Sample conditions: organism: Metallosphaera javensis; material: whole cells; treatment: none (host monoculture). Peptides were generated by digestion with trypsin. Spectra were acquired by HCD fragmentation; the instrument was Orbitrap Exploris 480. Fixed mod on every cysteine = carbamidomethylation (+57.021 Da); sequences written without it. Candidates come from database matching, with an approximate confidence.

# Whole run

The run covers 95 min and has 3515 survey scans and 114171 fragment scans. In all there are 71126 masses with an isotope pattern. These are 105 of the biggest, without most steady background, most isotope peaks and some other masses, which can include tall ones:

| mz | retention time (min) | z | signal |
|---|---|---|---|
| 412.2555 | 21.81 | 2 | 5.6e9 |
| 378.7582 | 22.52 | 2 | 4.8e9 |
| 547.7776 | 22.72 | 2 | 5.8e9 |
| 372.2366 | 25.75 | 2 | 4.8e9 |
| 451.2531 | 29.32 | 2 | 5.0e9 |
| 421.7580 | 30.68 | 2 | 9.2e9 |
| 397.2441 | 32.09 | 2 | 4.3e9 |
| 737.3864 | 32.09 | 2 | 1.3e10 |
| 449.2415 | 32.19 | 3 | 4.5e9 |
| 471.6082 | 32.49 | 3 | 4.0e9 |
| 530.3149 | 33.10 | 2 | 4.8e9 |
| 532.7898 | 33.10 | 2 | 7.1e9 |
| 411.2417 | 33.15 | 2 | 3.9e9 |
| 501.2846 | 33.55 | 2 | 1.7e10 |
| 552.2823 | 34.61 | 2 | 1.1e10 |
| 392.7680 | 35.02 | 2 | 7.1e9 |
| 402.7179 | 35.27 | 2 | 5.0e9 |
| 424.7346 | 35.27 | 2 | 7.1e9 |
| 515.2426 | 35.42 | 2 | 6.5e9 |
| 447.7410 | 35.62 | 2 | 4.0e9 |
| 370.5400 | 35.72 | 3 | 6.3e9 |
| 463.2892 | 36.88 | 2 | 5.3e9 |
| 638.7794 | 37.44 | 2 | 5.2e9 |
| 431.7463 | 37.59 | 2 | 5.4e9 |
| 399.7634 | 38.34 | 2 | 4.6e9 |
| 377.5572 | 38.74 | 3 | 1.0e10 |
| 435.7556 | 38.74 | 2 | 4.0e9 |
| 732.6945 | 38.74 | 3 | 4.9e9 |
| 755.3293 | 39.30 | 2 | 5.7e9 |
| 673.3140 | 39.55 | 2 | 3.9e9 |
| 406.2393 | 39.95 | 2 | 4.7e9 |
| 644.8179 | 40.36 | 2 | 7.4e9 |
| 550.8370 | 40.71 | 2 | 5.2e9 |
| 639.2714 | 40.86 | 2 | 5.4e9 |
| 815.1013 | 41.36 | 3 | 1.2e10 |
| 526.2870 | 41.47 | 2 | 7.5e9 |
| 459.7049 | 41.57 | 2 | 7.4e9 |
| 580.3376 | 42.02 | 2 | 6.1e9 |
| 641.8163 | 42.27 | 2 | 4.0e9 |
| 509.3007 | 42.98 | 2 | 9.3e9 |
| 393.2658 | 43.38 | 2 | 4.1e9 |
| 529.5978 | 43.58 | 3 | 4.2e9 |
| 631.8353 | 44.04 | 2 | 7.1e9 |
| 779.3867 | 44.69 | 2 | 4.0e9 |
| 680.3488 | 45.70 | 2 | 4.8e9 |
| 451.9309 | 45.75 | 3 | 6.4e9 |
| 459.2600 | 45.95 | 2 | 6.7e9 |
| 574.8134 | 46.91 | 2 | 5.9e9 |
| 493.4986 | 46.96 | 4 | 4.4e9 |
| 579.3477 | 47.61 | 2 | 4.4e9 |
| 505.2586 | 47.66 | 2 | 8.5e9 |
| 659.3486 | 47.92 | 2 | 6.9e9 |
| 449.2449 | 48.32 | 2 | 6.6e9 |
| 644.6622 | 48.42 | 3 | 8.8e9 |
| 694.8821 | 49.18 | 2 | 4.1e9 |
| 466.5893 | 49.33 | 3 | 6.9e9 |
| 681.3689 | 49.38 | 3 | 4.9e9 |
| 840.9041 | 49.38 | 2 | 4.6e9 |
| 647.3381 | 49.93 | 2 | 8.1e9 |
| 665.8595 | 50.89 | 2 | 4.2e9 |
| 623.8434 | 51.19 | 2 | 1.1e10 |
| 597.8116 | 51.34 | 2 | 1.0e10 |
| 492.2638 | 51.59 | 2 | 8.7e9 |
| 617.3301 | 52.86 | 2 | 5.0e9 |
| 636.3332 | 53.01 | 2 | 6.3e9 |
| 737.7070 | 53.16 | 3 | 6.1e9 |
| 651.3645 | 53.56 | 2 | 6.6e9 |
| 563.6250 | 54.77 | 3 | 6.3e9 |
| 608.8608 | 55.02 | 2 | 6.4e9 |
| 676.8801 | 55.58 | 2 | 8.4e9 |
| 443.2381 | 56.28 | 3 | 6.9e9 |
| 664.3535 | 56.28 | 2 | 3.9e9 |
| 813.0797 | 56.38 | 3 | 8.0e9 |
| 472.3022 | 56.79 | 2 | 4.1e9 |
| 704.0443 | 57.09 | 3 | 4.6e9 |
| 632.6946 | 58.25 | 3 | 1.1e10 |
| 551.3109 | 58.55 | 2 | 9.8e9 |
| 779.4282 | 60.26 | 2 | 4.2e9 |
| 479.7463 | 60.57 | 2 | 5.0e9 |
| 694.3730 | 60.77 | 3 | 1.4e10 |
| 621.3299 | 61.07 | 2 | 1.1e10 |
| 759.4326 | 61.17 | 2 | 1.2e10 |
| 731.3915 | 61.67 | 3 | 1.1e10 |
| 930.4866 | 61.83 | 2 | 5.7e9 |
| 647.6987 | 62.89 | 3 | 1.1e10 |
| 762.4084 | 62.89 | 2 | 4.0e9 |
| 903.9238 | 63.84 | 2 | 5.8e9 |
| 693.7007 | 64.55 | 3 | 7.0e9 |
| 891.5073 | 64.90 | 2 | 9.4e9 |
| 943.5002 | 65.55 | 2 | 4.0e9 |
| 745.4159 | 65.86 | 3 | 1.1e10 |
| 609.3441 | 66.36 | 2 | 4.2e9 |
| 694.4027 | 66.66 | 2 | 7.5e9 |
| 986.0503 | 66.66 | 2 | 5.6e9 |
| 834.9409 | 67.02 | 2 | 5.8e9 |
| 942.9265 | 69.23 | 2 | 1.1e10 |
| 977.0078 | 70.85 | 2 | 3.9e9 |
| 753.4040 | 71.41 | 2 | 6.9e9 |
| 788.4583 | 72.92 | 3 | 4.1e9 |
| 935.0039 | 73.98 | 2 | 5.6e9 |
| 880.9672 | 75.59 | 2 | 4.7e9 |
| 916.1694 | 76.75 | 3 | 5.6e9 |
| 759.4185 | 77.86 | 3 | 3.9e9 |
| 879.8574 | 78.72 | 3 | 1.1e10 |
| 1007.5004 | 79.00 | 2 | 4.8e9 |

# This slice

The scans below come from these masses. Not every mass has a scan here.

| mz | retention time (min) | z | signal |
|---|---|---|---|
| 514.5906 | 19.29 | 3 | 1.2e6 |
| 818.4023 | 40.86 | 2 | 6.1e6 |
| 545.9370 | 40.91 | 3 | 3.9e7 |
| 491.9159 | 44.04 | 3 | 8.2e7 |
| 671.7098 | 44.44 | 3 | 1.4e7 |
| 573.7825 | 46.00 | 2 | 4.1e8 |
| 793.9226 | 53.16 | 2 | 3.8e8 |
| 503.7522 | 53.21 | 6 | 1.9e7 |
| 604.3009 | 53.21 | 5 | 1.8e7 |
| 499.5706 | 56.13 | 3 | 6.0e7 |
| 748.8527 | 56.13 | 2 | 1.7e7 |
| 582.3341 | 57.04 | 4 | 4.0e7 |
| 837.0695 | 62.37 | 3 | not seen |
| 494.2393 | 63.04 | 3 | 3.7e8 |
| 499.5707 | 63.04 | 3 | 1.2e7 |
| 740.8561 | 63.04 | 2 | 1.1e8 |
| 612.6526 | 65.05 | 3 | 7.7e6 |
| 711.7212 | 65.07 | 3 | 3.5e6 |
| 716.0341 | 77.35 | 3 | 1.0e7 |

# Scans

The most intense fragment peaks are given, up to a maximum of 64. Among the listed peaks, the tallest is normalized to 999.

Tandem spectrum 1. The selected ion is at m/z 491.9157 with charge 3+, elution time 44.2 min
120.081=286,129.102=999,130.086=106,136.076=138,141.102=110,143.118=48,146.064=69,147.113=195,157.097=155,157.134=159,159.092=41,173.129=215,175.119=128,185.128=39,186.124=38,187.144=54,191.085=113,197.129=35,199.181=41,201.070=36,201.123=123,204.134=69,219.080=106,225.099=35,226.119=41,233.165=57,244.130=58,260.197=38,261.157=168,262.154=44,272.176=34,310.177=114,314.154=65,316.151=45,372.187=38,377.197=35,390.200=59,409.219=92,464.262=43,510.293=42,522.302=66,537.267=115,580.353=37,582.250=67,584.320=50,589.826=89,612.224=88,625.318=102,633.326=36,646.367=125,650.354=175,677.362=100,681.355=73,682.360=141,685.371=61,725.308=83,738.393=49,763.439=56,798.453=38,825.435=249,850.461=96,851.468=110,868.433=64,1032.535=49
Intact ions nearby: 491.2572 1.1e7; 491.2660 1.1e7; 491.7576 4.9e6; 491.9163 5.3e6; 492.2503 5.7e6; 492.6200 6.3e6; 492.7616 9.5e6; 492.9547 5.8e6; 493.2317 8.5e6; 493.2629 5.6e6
Interpreted peaks: imm F 120.081, y5 650.354, y1 175.119, y3 409.219, b5 582.250, y4 522.302, y6++ 390.200, y2 262.154, y5-NH3 633.326
Best candidate: VSHEEIEQLFSR (confidence 90%)

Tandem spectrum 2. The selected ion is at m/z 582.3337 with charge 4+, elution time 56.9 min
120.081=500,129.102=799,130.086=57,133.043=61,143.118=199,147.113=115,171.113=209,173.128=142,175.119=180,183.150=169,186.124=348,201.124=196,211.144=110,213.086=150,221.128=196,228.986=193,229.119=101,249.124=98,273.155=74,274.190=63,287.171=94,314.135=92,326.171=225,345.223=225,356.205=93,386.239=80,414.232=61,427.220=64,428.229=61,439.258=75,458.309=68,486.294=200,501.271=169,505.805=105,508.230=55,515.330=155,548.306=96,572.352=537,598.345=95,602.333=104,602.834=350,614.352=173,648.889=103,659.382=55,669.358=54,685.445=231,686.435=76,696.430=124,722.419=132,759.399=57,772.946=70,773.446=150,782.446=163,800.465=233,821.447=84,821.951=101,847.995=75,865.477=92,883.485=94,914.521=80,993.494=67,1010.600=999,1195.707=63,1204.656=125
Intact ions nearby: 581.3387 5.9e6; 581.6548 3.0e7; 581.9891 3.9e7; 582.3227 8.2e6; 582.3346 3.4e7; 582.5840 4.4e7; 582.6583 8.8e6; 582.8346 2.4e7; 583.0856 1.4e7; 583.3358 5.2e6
Interpreted peaks: y10 1010.600, y6 572.352, imm F 120.081, internal-GK 186.124, y8 800.465, y3 345.223, internal-IDP 326.171, internal-LG 171.113, internal-LG-CO 143.118, b2 201.124, internal-TF-CO 221.128, y1 175.119, b6 614.352, internal-PI-CO 183.150, b8 782.446, y5 515.330, internal-DP 213.086, a2 173.128, y14++ 722.419, internal-PI 211.144, y10++ 505.805, y13++ 648.889, b16++ iso1 821.951, internal-ID 229.119, internal-TF 249.124, b9 883.485, internal-TGK 287.171, b7++ 356.205, b9-H2O 865.477, b16++ 821.447, b4 386.239, internal-PIDL 439.258, internal-SGK 273.155, y15++ 772.946, y4 458.309, y2 274.190, y12 1195.707, internal-GKID 414.232
Best candidate: ISGKIDPATFTGKPIDLGGLAVR (confidence 99%)
Probable second peptide in the scan: TPDLLPLCHPIPLEK (3+, m/z 581.66): y1 147.113, b3 314.135, b4 427.220, y4 486.294, y6 696.430

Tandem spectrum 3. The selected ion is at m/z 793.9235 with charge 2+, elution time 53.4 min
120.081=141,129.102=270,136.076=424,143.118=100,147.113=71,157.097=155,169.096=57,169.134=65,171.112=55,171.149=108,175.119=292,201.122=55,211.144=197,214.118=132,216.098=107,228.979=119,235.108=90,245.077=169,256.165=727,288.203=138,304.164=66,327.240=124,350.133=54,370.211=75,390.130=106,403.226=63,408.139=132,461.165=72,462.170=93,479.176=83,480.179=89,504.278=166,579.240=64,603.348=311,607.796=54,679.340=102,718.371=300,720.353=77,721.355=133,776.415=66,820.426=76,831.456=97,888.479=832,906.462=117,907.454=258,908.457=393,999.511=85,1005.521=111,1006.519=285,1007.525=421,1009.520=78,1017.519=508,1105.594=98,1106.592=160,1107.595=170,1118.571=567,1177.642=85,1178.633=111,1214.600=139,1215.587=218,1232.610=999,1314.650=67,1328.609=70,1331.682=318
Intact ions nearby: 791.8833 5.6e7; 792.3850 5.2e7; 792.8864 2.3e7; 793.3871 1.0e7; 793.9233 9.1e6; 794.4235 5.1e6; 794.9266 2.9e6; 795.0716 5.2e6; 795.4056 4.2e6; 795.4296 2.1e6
Interpreted peaks: y11 1232.610, y8 888.479, b3 256.165, y10 1118.571, y9 1017.519, y12 1331.682, y5 603.348, y6 718.371, y1 175.119, a2 129.102, y11-NH3 1215.587, y4 504.278, b2 157.097, y11-H2O 1214.600, y2 288.203, internal-VN 214.118, internal-NT 216.098, internal-GL-CO 143.118, y7 831.456, y9-H2O 999.511, internal-GVVN 370.211, y12-NH3 1314.650, internal-GL 171.112
Best candidate: VGVVNTEGLDVSEIR (confidence 99%)

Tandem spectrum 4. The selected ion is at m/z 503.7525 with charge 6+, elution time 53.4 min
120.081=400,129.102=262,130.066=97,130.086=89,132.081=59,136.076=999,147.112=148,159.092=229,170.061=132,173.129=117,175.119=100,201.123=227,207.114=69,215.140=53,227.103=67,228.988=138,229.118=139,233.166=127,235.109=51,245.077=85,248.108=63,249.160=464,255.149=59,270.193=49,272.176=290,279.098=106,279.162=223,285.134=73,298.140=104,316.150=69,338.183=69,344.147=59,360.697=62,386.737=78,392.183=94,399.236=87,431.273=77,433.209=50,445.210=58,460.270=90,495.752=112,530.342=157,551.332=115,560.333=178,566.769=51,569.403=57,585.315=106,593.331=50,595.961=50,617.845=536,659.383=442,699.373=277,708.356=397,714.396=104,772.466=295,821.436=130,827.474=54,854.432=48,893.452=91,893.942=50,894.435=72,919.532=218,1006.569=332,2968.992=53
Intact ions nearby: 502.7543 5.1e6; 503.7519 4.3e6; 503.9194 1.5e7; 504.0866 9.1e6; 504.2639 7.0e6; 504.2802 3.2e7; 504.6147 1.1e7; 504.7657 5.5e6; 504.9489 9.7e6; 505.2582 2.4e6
Interpreted peaks: nothing assigned
Best candidate: unknown

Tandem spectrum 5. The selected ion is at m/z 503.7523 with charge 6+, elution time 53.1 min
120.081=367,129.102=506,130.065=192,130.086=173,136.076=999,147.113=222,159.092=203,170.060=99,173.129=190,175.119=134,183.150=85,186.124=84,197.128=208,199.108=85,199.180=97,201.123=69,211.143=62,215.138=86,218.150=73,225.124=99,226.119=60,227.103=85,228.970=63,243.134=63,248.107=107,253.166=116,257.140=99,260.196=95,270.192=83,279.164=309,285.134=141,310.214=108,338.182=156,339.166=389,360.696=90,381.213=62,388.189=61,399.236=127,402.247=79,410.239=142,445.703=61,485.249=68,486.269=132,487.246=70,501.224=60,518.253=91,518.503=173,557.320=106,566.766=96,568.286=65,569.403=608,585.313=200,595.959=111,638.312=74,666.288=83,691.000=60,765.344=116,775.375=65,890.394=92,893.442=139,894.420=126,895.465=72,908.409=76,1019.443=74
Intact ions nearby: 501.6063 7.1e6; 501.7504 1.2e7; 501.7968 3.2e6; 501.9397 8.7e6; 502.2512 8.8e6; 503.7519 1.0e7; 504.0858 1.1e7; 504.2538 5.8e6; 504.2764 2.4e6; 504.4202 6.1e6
Interpreted peaks: imm Y 136.076, y1-H2O 129.102, imm F 120.081, y1 147.113, imm W 159.092, b4 585.313, y1-NH3 130.086, internal-SIH 338.182, y15++ 893.442, b3 399.236, b2-NH3 253.166, y15+++ 595.959, a4 557.320, y7 890.394, b2 270.192, y5 638.312, y8 1019.443, y2 218.150, y2-NH3 201.123, internal-SIHF 485.249, y6 775.375, b4-NH3 568.286, y3 381.213, y7++ 445.703, y6++ 388.189, y8-H2O++ 501.224
Best candidate: LREWYSIHFPEADK(+14.02)LVEDHEQYAK (confidence 15%); alternatively LREWYSIHFPEAD(+14.02)KLVEDHEQYAK (confidence 10%); alternatively LREWYSIHFPE(+14.02)ADKLVEDHEQYAK (confidence 5%)

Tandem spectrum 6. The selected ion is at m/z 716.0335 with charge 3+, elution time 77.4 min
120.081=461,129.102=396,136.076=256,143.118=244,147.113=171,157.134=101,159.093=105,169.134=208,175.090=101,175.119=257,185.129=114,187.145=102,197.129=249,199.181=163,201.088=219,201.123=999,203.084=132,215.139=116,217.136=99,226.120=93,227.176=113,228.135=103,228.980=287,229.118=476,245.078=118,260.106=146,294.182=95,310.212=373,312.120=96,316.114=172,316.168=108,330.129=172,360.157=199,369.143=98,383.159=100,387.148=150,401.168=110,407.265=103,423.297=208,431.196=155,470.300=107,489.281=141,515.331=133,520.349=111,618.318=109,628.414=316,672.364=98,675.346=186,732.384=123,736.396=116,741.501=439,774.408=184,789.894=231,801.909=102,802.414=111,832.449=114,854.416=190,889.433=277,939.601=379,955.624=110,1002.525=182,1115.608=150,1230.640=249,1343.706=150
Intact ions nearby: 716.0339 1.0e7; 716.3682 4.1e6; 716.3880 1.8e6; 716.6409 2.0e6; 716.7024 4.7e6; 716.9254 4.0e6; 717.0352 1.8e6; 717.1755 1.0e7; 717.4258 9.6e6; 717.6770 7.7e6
Interpreted peaks: a2 201.123, b2 229.118, y8 889.433, y1 175.119, y11 1230.640, b3 360.157, y6 675.346, y7 774.408, y9 1002.525, b4 431.196, y12 1343.706, y10 1115.608, y4 489.281, y13++ 736.396, y14++ iso1 802.414, internal-DVAD 401.168, internal-IMA 316.168, y14++ 801.909, y12++ 672.364
Best candidate: DIMALMQLDLLDVADKEGR (confidence 99%)

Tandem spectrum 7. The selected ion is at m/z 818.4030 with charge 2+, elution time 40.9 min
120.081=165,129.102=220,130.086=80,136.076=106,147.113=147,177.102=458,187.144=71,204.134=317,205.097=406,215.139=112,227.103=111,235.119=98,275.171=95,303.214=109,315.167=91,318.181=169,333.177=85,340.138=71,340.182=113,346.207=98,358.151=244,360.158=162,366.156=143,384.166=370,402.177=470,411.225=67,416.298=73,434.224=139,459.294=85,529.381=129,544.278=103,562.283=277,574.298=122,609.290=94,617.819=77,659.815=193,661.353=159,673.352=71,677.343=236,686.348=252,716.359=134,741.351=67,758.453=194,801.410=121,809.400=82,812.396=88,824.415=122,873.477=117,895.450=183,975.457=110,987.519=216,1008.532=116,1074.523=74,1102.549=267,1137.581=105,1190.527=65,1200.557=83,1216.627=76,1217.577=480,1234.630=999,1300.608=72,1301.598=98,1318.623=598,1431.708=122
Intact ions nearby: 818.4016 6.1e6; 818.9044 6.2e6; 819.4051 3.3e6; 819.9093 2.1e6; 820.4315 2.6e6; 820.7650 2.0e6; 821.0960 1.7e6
Interpreted peaks: y11 1318.623, y10 1217.577, a2 177.102, b2 205.097, y9 1102.549, y1-H2O 129.102, y8 987.519, y6 758.453, y11++ 659.815, b3 318.181, imm F 120.081, y1 147.113, y12++ 716.359, y4 529.381, y12 1431.708, y7 873.477, internal-LT 215.139, y2 303.214, y11-NH3 1301.598, y10++ 609.290, y10-NH3 1200.557, precursor-H2O++ 809.400, y1-NH3 130.086, y3 416.298, y11-H2O 1300.608, internal-LT-CO 187.144
Best candidate: GFLTDDNDNDIIRK (confidence 99%)

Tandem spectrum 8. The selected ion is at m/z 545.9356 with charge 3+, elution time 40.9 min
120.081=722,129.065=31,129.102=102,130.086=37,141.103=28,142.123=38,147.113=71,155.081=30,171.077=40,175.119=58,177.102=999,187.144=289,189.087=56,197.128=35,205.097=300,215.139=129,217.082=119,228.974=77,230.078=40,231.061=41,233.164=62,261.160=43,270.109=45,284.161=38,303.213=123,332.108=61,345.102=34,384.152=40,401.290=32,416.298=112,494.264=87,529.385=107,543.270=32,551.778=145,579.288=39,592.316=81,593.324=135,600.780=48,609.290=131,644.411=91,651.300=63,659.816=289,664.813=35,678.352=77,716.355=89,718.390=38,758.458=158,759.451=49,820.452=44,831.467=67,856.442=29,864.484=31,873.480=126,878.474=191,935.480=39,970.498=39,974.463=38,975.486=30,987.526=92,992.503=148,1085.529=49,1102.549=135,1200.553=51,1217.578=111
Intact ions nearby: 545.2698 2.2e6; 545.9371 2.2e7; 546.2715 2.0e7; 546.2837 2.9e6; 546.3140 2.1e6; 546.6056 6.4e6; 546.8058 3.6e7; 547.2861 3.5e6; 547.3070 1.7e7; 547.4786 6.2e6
The same neutral mass as scan 7, in a different charge state and at about the same time. Recurring here: scan 7's y6, y7, y8, y9, y10, y10++, y11++ and y12++.
Interpreted peaks: a2 177.102, imm F 120.081, b2 205.097, internal-LT-CO 187.144, y11++ 659.816, y6 758.458, y9++ 551.778, y9 1102.549, y10++ 609.290, internal-LT 215.139, y7 873.480, y2 303.213, internal-TD 217.082, y3 416.298, y10 1217.578, y4 529.385, y1-H2O 129.102, y8 987.526, y5 644.411, y12++ 716.355, y8++ 494.264, y1 147.113, y11-NH3++ 651.300, internal-FL-CO 233.164, internal-TDD 332.108, internal-TD-CO 189.087, y10-NH3 1200.553, y9-NH3 1085.529, y10-NH3++ 600.780, internal-FL 261.160, internal-DD 231.061, internal-DN 230.078, y8-NH3 970.498, y1-NH3 130.086, internal-LT-H2O 197.128, internal-DDN 345.102, y9-NH3++ 543.270
Best candidate: GFLTDDNDNDIIRK (confidence 99%)

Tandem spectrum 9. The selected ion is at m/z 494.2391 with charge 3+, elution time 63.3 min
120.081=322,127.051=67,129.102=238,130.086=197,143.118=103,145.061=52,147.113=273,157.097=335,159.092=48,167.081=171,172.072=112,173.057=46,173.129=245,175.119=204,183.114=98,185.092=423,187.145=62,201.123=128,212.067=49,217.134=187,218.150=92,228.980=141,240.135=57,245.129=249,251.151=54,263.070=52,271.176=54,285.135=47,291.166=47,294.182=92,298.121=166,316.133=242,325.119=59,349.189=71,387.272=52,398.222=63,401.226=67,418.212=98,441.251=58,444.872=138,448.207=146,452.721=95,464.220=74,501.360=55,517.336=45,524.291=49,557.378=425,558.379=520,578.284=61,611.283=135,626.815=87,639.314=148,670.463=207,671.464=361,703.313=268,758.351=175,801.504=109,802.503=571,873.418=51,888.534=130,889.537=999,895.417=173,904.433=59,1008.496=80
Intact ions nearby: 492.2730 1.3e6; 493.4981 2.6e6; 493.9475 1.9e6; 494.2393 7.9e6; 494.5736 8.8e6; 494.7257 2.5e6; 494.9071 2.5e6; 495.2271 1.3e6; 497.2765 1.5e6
Interpreted peaks: imm F 120.081, y1 147.113, y1-H2O 129.102, y1-NH3 130.086, y6 758.351, y7 895.417, y7++ 448.207, y5 611.283, y2-NH3 201.123, y10+++ 418.212, y2 218.150, y10++ 626.815, y8 1008.496, y4 464.220, y3 349.189, y9++ 578.284, b3-NH3 212.067
Best candidate: GGNPFIHFFDMAK (confidence 99%)

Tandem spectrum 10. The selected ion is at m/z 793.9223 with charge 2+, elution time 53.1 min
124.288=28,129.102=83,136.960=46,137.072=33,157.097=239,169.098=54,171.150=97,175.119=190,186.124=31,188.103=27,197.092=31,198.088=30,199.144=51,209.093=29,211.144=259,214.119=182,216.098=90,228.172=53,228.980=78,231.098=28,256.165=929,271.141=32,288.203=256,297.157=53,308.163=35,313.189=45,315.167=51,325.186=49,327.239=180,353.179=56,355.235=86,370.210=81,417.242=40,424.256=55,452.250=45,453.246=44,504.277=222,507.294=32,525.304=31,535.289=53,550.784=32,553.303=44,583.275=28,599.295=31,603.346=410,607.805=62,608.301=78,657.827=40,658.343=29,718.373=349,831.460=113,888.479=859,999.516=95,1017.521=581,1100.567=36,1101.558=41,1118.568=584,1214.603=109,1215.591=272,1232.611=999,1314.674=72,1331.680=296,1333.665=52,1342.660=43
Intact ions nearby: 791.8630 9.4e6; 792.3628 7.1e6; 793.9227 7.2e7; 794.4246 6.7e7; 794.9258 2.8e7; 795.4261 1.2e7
Same precursor as scan 3 and at about the same time. Recurring here: scan 3's y5, y6, y7, y8, y9, y10, y11 and y12.
Interpreted peaks: y11 1232.611, b3 256.165, y8 888.479, y10 1118.568, y9 1017.521, y5 603.346, y6 718.373, y12 1331.680, y11-NH3 1215.591, y2 288.203, b2 157.097, y4 504.277, y1 175.119, internal-VN 214.119, a4 327.239, y7 831.460, y11-H2O 1214.603, internal-VV-CO 171.150, y9-H2O 999.516, internal-NT 216.098, b4 355.235, a2 129.102, internal-GVVN 370.210, y11-NH3++ 608.301, y11-H2O++ 607.805, internal-VNT-H2O 297.157, a3 228.172, internal-VNT 315.167, internal-VV 199.144, internal-VVN 313.189, b5-NH3 452.250, b6-NH3 553.303, y3 417.242, y12-NH3++ 657.827, y10-H2O 1100.567, y10-H2O++ 550.784, internal-VN-CO 186.124, internal-NT-H2O 198.088, internal-TE 231.098, internal-NT-CO 188.103
Best candidate: VGVVNTEGLDVSEIR (confidence 99%)

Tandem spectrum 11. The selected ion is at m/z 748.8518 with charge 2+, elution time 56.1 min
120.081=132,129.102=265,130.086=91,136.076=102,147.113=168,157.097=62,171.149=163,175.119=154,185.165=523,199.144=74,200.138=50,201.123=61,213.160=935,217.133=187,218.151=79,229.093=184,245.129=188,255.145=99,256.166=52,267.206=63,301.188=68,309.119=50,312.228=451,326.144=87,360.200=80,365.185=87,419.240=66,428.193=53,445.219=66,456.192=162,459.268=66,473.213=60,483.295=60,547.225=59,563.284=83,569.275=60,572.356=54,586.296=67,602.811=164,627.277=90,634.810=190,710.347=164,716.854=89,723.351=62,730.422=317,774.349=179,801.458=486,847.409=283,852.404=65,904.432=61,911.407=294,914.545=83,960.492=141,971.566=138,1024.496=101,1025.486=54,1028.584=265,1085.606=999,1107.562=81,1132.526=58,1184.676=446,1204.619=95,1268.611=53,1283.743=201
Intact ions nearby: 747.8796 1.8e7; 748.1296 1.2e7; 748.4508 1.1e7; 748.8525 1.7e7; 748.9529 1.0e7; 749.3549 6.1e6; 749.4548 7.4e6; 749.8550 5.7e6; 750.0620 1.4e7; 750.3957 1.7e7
Relative to scan 9, this peptide measures about 15.99 Da heavier. Recurring here: that scan's y1 and y2. Shifted by that mass: scan 9's y3 to 365.185, y5 to 627.277, y6 to 774.349, y7 to 911.407, y8 to 1024.496.
Interpreted peaks: y7 911.407, y7-CH4SO 847.409, y1-H2O 129.102, y10++ 634.810, b3 229.093, y6 774.349, y1 147.113, y10-CH4SO++ 602.811, y6-CH4SO 710.347, b5-NH3 456.192, y8-CH4SO 960.492, imm F 120.081, y8 1024.496, y10-CH4SO 1204.619, y1-NH3 130.086, y5 627.277, precursor-CH4SO++ 716.854, y3 365.185, b4 326.144, y5-CH4SO 563.284, y9-CH4SO 1107.562, y2 218.151, y3-CH4SO 301.188, b6 586.296, a5 445.219, b8-H2O 852.404, b7 723.351, y2-NH3 201.123, b6-NH3 569.275, b5 473.213, b10 1132.526, y10 1268.611, y2-H2O 200.138, b4-NH3 309.119
Best candidate: GGNPFIHFFDM(+15.99)AK (confidence 99%)
Probable second peptide in the scan: VIVVGGGIAGTIVANR (2+, m/z 748.45): y1 175.119, b2 213.160, b3 312.228, y3 360.200, y4 459.268, y7 730.422, y8 801.458, y9 914.545, y10 971.566, y11 1028.584, y12 1085.606, y13 1184.676, y14 1283.743

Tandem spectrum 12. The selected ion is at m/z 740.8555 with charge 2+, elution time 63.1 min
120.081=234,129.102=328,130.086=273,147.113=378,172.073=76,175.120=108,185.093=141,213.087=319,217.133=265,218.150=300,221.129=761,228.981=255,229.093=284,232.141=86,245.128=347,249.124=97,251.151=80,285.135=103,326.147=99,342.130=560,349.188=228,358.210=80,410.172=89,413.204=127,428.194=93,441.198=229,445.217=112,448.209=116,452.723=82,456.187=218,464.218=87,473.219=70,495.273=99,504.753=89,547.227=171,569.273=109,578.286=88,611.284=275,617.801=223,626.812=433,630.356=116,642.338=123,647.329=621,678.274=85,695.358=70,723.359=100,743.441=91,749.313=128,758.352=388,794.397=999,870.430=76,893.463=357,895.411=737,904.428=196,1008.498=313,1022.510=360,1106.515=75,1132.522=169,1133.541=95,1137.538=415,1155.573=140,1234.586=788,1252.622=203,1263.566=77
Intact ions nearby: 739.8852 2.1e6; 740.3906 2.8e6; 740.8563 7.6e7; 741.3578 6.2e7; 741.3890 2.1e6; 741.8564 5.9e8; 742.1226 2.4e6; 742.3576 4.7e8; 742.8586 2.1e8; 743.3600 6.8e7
The same neutral mass as scan 9, at another charge and at about the same time. Shared peaks include that scan's y4, y5, y6, y7, y7++, y8, y9++ and y10++.
Interpreted peaks: y7 895.411, y10++ 626.812, y6 758.352, y1 147.113, internal-PF 245.128, y1-H2O 129.102, y8 1008.498, y2 218.150, b3 229.093, y5 611.284, y1-NH3 130.086, internal-PF-CO 217.133, imm F 120.081, y3 349.188, y10-H2O++ 617.801, b5-NH3 456.187, y10 1252.622, internal-HFFD 547.227, b10 1132.522, y9 1155.573, internal-PFIHF 642.338, y7++ 448.209, a5 445.217, b6-NH3 569.273, internal-HF 285.135, b7 723.359, b4 326.147, internal-PFIH 495.273, internal-FFD 410.172, y8++ 504.753, y9++ 578.286, y4 464.218, internal-IH 251.151, internal-PFI 358.210, b11 1263.566, b8 870.430, internal-GN 172.073, b5 473.219, a7 695.358
Best candidate: GGNPFIHFFDMAK (confidence 99%)

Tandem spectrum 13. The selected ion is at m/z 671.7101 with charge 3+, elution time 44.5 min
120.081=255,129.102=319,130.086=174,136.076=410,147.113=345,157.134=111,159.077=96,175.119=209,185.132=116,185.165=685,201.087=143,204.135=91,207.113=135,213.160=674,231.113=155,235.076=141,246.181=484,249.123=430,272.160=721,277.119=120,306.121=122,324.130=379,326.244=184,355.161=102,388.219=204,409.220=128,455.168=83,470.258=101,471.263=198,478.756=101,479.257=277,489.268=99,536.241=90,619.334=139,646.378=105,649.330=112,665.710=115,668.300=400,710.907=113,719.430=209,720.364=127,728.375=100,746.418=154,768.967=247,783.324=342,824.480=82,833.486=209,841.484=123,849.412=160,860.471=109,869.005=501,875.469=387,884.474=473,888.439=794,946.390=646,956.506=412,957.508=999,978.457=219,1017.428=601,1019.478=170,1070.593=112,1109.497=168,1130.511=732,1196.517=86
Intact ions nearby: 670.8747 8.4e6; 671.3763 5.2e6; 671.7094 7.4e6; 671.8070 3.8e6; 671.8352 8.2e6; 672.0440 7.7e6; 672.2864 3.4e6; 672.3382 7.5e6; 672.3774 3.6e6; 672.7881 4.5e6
Interpreted peaks: nothing assigned
Best candidate: no confident match

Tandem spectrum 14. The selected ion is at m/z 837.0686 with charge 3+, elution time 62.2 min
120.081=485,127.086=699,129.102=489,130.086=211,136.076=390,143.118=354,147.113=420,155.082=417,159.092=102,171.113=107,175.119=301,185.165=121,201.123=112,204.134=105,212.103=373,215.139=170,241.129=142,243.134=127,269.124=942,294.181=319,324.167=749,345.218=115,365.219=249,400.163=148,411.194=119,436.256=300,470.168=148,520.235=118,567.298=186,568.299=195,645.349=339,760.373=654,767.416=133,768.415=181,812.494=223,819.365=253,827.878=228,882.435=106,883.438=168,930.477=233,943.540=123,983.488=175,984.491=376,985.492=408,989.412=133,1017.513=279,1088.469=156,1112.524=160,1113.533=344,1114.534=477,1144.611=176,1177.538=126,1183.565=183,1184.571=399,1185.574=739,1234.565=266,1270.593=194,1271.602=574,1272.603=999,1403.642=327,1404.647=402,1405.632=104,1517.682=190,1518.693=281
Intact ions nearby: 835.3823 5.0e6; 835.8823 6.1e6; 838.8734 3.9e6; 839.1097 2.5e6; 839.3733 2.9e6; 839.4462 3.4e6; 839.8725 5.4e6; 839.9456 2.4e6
Interpreted peaks: y7 760.373, y6 645.349, y1 175.119, y10 1017.513, y12 1234.565, y9 930.477, b7 812.494, b10 1144.611, b2 215.139, y11 1177.538, b8 943.540, y3 345.218, imm W 159.092
Best candidate: TLK(+14.02)LNVEMSNMGCSGIDGGWGLR (confidence 65%); alternatively TLKLNVE(+14.02)MSNMGCSGIDGGWGLR (confidence 20%)

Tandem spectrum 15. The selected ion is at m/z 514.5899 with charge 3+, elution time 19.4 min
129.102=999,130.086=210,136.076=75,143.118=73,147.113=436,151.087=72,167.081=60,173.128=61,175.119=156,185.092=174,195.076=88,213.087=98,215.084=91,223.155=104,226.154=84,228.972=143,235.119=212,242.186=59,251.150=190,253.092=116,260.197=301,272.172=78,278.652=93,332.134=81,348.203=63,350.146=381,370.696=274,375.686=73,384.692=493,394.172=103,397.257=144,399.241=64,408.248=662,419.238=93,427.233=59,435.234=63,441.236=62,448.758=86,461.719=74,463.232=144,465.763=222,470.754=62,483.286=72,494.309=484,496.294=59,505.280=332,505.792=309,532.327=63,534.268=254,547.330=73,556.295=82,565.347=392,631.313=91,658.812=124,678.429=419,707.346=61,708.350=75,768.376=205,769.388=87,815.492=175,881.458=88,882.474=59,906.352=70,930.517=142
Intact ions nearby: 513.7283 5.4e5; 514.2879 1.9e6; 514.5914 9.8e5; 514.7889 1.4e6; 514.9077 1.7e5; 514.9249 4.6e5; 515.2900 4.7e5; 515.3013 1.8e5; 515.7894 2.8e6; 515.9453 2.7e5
Interpreted peaks: y1-H2O 129.102, y1 147.113, y1-NH3 130.086, y12++ 658.812, b2 226.154, y8 906.352
Best candidate: PKPSLLCTHSGGCK (confidence 25%)

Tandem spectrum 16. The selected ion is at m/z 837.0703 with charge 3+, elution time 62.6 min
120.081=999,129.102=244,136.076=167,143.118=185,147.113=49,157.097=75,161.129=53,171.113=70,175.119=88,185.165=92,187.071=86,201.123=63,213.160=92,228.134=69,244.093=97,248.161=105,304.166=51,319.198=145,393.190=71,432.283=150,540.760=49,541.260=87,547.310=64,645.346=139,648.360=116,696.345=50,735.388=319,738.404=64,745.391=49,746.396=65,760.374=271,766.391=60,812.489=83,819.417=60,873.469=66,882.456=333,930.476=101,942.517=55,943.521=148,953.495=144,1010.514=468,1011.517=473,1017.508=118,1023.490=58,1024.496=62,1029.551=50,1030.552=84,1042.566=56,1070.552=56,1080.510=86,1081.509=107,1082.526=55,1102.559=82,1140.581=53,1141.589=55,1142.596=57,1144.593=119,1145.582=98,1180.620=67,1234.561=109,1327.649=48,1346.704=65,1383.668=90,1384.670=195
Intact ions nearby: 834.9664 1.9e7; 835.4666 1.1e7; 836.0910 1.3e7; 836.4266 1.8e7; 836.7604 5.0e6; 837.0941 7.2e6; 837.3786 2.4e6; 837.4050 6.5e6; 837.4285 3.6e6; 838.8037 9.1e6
Interpreted peaks: y7 760.374, b8 943.521, y6 645.346, b10 1144.593, y10 1017.508, y12 1234.561, y9 930.476, y1 175.119, b9 1030.552, b7 812.489, y8 873.469
Best candidate: TLK(+14.02)LNVEMSNMGCSGIDGGWGLR (confidence 60%); alternatively TLKLNVE(+14.02)MSNMGCSGIDGGWGLR (confidence 20%)

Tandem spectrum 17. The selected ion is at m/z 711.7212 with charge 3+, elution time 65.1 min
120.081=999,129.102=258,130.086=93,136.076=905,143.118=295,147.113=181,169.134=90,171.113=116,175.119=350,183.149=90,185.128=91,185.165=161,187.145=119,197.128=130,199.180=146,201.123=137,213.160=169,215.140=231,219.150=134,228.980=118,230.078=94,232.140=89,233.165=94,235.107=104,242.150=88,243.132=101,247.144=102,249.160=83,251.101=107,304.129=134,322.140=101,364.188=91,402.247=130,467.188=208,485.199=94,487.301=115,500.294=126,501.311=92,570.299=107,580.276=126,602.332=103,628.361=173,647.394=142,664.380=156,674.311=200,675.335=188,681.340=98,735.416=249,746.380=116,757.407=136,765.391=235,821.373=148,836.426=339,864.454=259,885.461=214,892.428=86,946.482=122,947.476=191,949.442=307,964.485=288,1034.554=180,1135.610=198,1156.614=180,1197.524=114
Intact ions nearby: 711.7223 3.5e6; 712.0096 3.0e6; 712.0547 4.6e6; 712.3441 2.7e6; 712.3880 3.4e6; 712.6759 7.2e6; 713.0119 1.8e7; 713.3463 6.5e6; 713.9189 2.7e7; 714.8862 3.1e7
Interpreted peaks: b2-NH3++ 120.081, imm Y 136.076, y1 175.119, y8 864.454, y7 735.416, b7 885.461, y11 1135.610, y10 1034.554, b10 1156.614, b5 628.361, y6 664.380, b6 757.407, y4 402.247, b4 500.294, b10-NH3++ 570.299, y5 501.311
Best candidate: RVMIQEQLTGLEAYVGGIR (confidence 99%)

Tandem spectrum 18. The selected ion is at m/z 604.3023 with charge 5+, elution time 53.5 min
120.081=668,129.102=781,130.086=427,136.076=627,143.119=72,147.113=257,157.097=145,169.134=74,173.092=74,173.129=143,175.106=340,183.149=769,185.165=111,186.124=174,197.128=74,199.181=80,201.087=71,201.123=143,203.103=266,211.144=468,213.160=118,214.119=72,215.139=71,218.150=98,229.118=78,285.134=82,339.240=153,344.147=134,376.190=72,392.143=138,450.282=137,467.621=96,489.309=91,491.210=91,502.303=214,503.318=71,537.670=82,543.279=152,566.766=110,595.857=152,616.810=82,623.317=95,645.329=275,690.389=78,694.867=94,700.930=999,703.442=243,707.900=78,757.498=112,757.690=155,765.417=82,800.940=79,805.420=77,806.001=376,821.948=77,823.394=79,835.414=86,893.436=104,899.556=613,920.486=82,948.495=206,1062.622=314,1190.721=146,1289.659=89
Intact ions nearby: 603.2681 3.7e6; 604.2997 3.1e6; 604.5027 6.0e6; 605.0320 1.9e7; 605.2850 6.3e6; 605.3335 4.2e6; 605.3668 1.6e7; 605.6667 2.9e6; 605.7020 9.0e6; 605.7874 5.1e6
Interpreted peaks: y1-H2O 129.102, imm F 120.081, imm Y 136.076, y1-NH3 130.086, y1 147.113, b7 948.495, b8++ 543.279, y2-NH3 201.123, y9++ 566.766, y15++ 893.436, y2 218.150, y10++ 623.317, b6 835.414, b9++ 616.810
Best candidate: LREWYSIHFPEADKLVED(+14.02)HEQYAK (confidence 15%); alternatively LREWYSIHFPEADKLVE(+14.02)DHEQYAK (confidence 10%); alternatively LREWYSIHFPEADKLVEDHE(+14.02)QYAK (confidence 10%)

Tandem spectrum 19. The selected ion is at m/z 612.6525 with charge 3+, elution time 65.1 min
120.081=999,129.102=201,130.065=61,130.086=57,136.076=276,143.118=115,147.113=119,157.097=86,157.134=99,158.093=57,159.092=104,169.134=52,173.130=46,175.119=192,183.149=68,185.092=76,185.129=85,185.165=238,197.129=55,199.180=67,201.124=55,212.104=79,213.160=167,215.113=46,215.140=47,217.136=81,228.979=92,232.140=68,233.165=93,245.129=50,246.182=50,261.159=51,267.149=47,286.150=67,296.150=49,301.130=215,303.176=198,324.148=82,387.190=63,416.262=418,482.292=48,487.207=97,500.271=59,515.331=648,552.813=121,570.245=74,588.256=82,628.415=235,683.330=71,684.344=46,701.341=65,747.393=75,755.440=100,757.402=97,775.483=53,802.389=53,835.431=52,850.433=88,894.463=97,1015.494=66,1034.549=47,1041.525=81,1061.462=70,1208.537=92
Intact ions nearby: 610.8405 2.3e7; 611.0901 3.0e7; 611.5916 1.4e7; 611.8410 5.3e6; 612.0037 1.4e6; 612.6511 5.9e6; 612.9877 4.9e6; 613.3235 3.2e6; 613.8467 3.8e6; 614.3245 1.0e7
Interpreted peaks: imm F 120.081, y5 515.331, y4 416.262, imm Y 136.076, internal-IV-CO 185.165, y6 628.415, b2 301.130, y3 303.176, y1 175.119, internal-IV 213.160, imm W 159.092, internal-IA-CO 157.134, b3 487.207, internal-FI-CO 233.165, b10 1208.537, internal-IA 185.129, b4 588.256, internal-HW 324.148, b4-H2O 570.245, b5-H2O 683.330, b9 1061.462, y2 232.140, y3-NH3 286.150, b5 701.341, y1-NH3 158.093, internal-TI-H2O 197.129, y7 775.483, b6 802.389, internal-FI 261.159, internal-HW-CO 296.150, internal-TI 215.140, y2-NH3 215.113
Best candidate: YHWTITSN(+0.98)GFIVIAGR (confidence 95%)

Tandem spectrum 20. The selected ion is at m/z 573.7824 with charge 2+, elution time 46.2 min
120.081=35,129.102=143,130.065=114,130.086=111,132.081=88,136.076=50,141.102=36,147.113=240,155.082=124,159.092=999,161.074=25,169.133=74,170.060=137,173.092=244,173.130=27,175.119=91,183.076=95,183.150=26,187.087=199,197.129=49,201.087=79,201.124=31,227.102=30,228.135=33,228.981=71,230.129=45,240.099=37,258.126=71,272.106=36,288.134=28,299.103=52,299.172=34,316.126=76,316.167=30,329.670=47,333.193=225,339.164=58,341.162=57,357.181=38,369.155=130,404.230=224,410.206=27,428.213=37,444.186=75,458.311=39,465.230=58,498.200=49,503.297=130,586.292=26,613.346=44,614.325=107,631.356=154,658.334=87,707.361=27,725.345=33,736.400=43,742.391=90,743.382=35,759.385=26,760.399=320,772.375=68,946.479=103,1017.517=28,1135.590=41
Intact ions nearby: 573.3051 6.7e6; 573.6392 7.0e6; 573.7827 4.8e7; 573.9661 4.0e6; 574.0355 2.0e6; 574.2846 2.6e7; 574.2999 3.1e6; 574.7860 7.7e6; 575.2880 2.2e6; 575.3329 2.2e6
Interpreted peaks: imm W 159.092, y6 760.399, a2 173.092, y1 147.113, y2 333.193, y3 404.230, y5 631.356, y1-H2O 129.102, b3-H2O 369.155, y4 503.297, y1-NH3 130.086, y5-NH3 614.325, y7 946.479, b2-H2O 183.076, y6-H2O 742.391, b2 201.087, internal-WEQ 444.186, internal-AW 258.126, y7-NH3++ 465.230, b4-H2O 498.200, internal-AW-CO 230.129, internal-EQVA 428.213, internal-QVA 299.172, internal-QV 228.135, y2-NH3 316.167, y8 1017.517
Best candidate: EAWEQVAWK (confidence 99%)

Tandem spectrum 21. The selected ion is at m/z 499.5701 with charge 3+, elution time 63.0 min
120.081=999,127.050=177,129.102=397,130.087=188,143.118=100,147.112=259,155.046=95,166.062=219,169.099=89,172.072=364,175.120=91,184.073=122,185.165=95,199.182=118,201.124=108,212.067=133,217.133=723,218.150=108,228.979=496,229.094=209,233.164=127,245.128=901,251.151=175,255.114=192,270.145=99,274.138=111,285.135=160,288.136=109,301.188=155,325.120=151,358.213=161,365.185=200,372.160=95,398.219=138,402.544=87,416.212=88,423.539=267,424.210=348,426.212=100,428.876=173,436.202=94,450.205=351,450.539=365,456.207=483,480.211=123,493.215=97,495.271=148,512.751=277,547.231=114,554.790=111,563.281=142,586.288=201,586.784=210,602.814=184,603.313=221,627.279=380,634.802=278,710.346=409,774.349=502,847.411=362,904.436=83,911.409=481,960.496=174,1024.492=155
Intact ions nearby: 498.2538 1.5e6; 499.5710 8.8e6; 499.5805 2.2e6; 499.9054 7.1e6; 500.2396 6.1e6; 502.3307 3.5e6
The same neutral mass as scan 11, at another charge, but 7 min later. Shared peaks include that scan's y1, y2, y3, y5, y6, y7, y8 and y10++.
Interpreted peaks: imm F 120.081, y6 774.349, y7++ 456.207, y7 911.409, y6-CH4SO 710.346, y1-H2O 129.102, y5 627.279, y7-CH4SO 847.411, y7-CH4SO++ 424.210, y10++ 634.802, y8++ 512.751, y10+++ 423.539, y1 147.112, y10-CH4SO++ iso1 603.313, b3 229.094, y3 365.185, y1-NH3 130.087, y10-CH4SO++ 602.814, y8-CH4SO 960.496, internal-PFI 358.213, y3-CH4SO 301.188, y8 1024.492, internal-PFIH 495.271, y5-CH4SO 563.281, internal-FIH 398.219, b3-NH3 212.067, y4 480.211, internal-HFFD 547.231, y2-NH3 201.124, y2 218.150, y4-CH4SO 416.212
Best candidate: GGNPFIHFFDM(+15.99)AK (confidence 99%)

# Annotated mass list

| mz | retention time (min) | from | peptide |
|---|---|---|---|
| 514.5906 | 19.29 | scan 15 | PKPSLLCTHSGGCK (only a guess) |
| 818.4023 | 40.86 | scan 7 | GFLTDDNDNDIIRK |
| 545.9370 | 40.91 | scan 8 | GFLTDDNDNDIIRK |
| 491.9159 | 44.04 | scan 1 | VSHEEIEQLFSR |
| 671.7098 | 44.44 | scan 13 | unassigned |
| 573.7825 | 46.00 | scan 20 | EAWEQVAWK |
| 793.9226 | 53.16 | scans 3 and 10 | VGVVNTEGLDVSEIR |
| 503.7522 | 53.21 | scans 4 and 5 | LREWYSIHFPEADK(+14.02)LVEDHEQYAK (only a guess) |
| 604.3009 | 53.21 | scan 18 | LREWYSIHFPEADKLVED(+14.02)HEQYAK (only a guess) |
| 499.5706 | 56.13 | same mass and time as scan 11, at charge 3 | GGNPFIHFFDM(+15.99)AK |
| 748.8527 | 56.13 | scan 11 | GGNPFIHFFDM(+15.99)AK |
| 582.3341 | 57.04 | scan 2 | ISGKIDPATFTGKPIDLGGLAVR |
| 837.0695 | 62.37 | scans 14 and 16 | TLK(+14.02)LNVEMSNMGCSGIDGGWGLR (site uncertain) |
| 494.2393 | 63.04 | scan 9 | GGNPFIHFFDMAK |
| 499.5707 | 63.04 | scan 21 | GGNPFIHFFDM(+15.99)AK |
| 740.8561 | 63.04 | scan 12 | GGNPFIHFFDMAK |
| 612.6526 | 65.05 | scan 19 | YHWTITSN(+0.98)GFIVIAGR |
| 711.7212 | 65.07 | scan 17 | RVMIQEQLTGLEAYVGGIR |
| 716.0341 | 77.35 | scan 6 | DIMALMQLDLLDVADKEGR |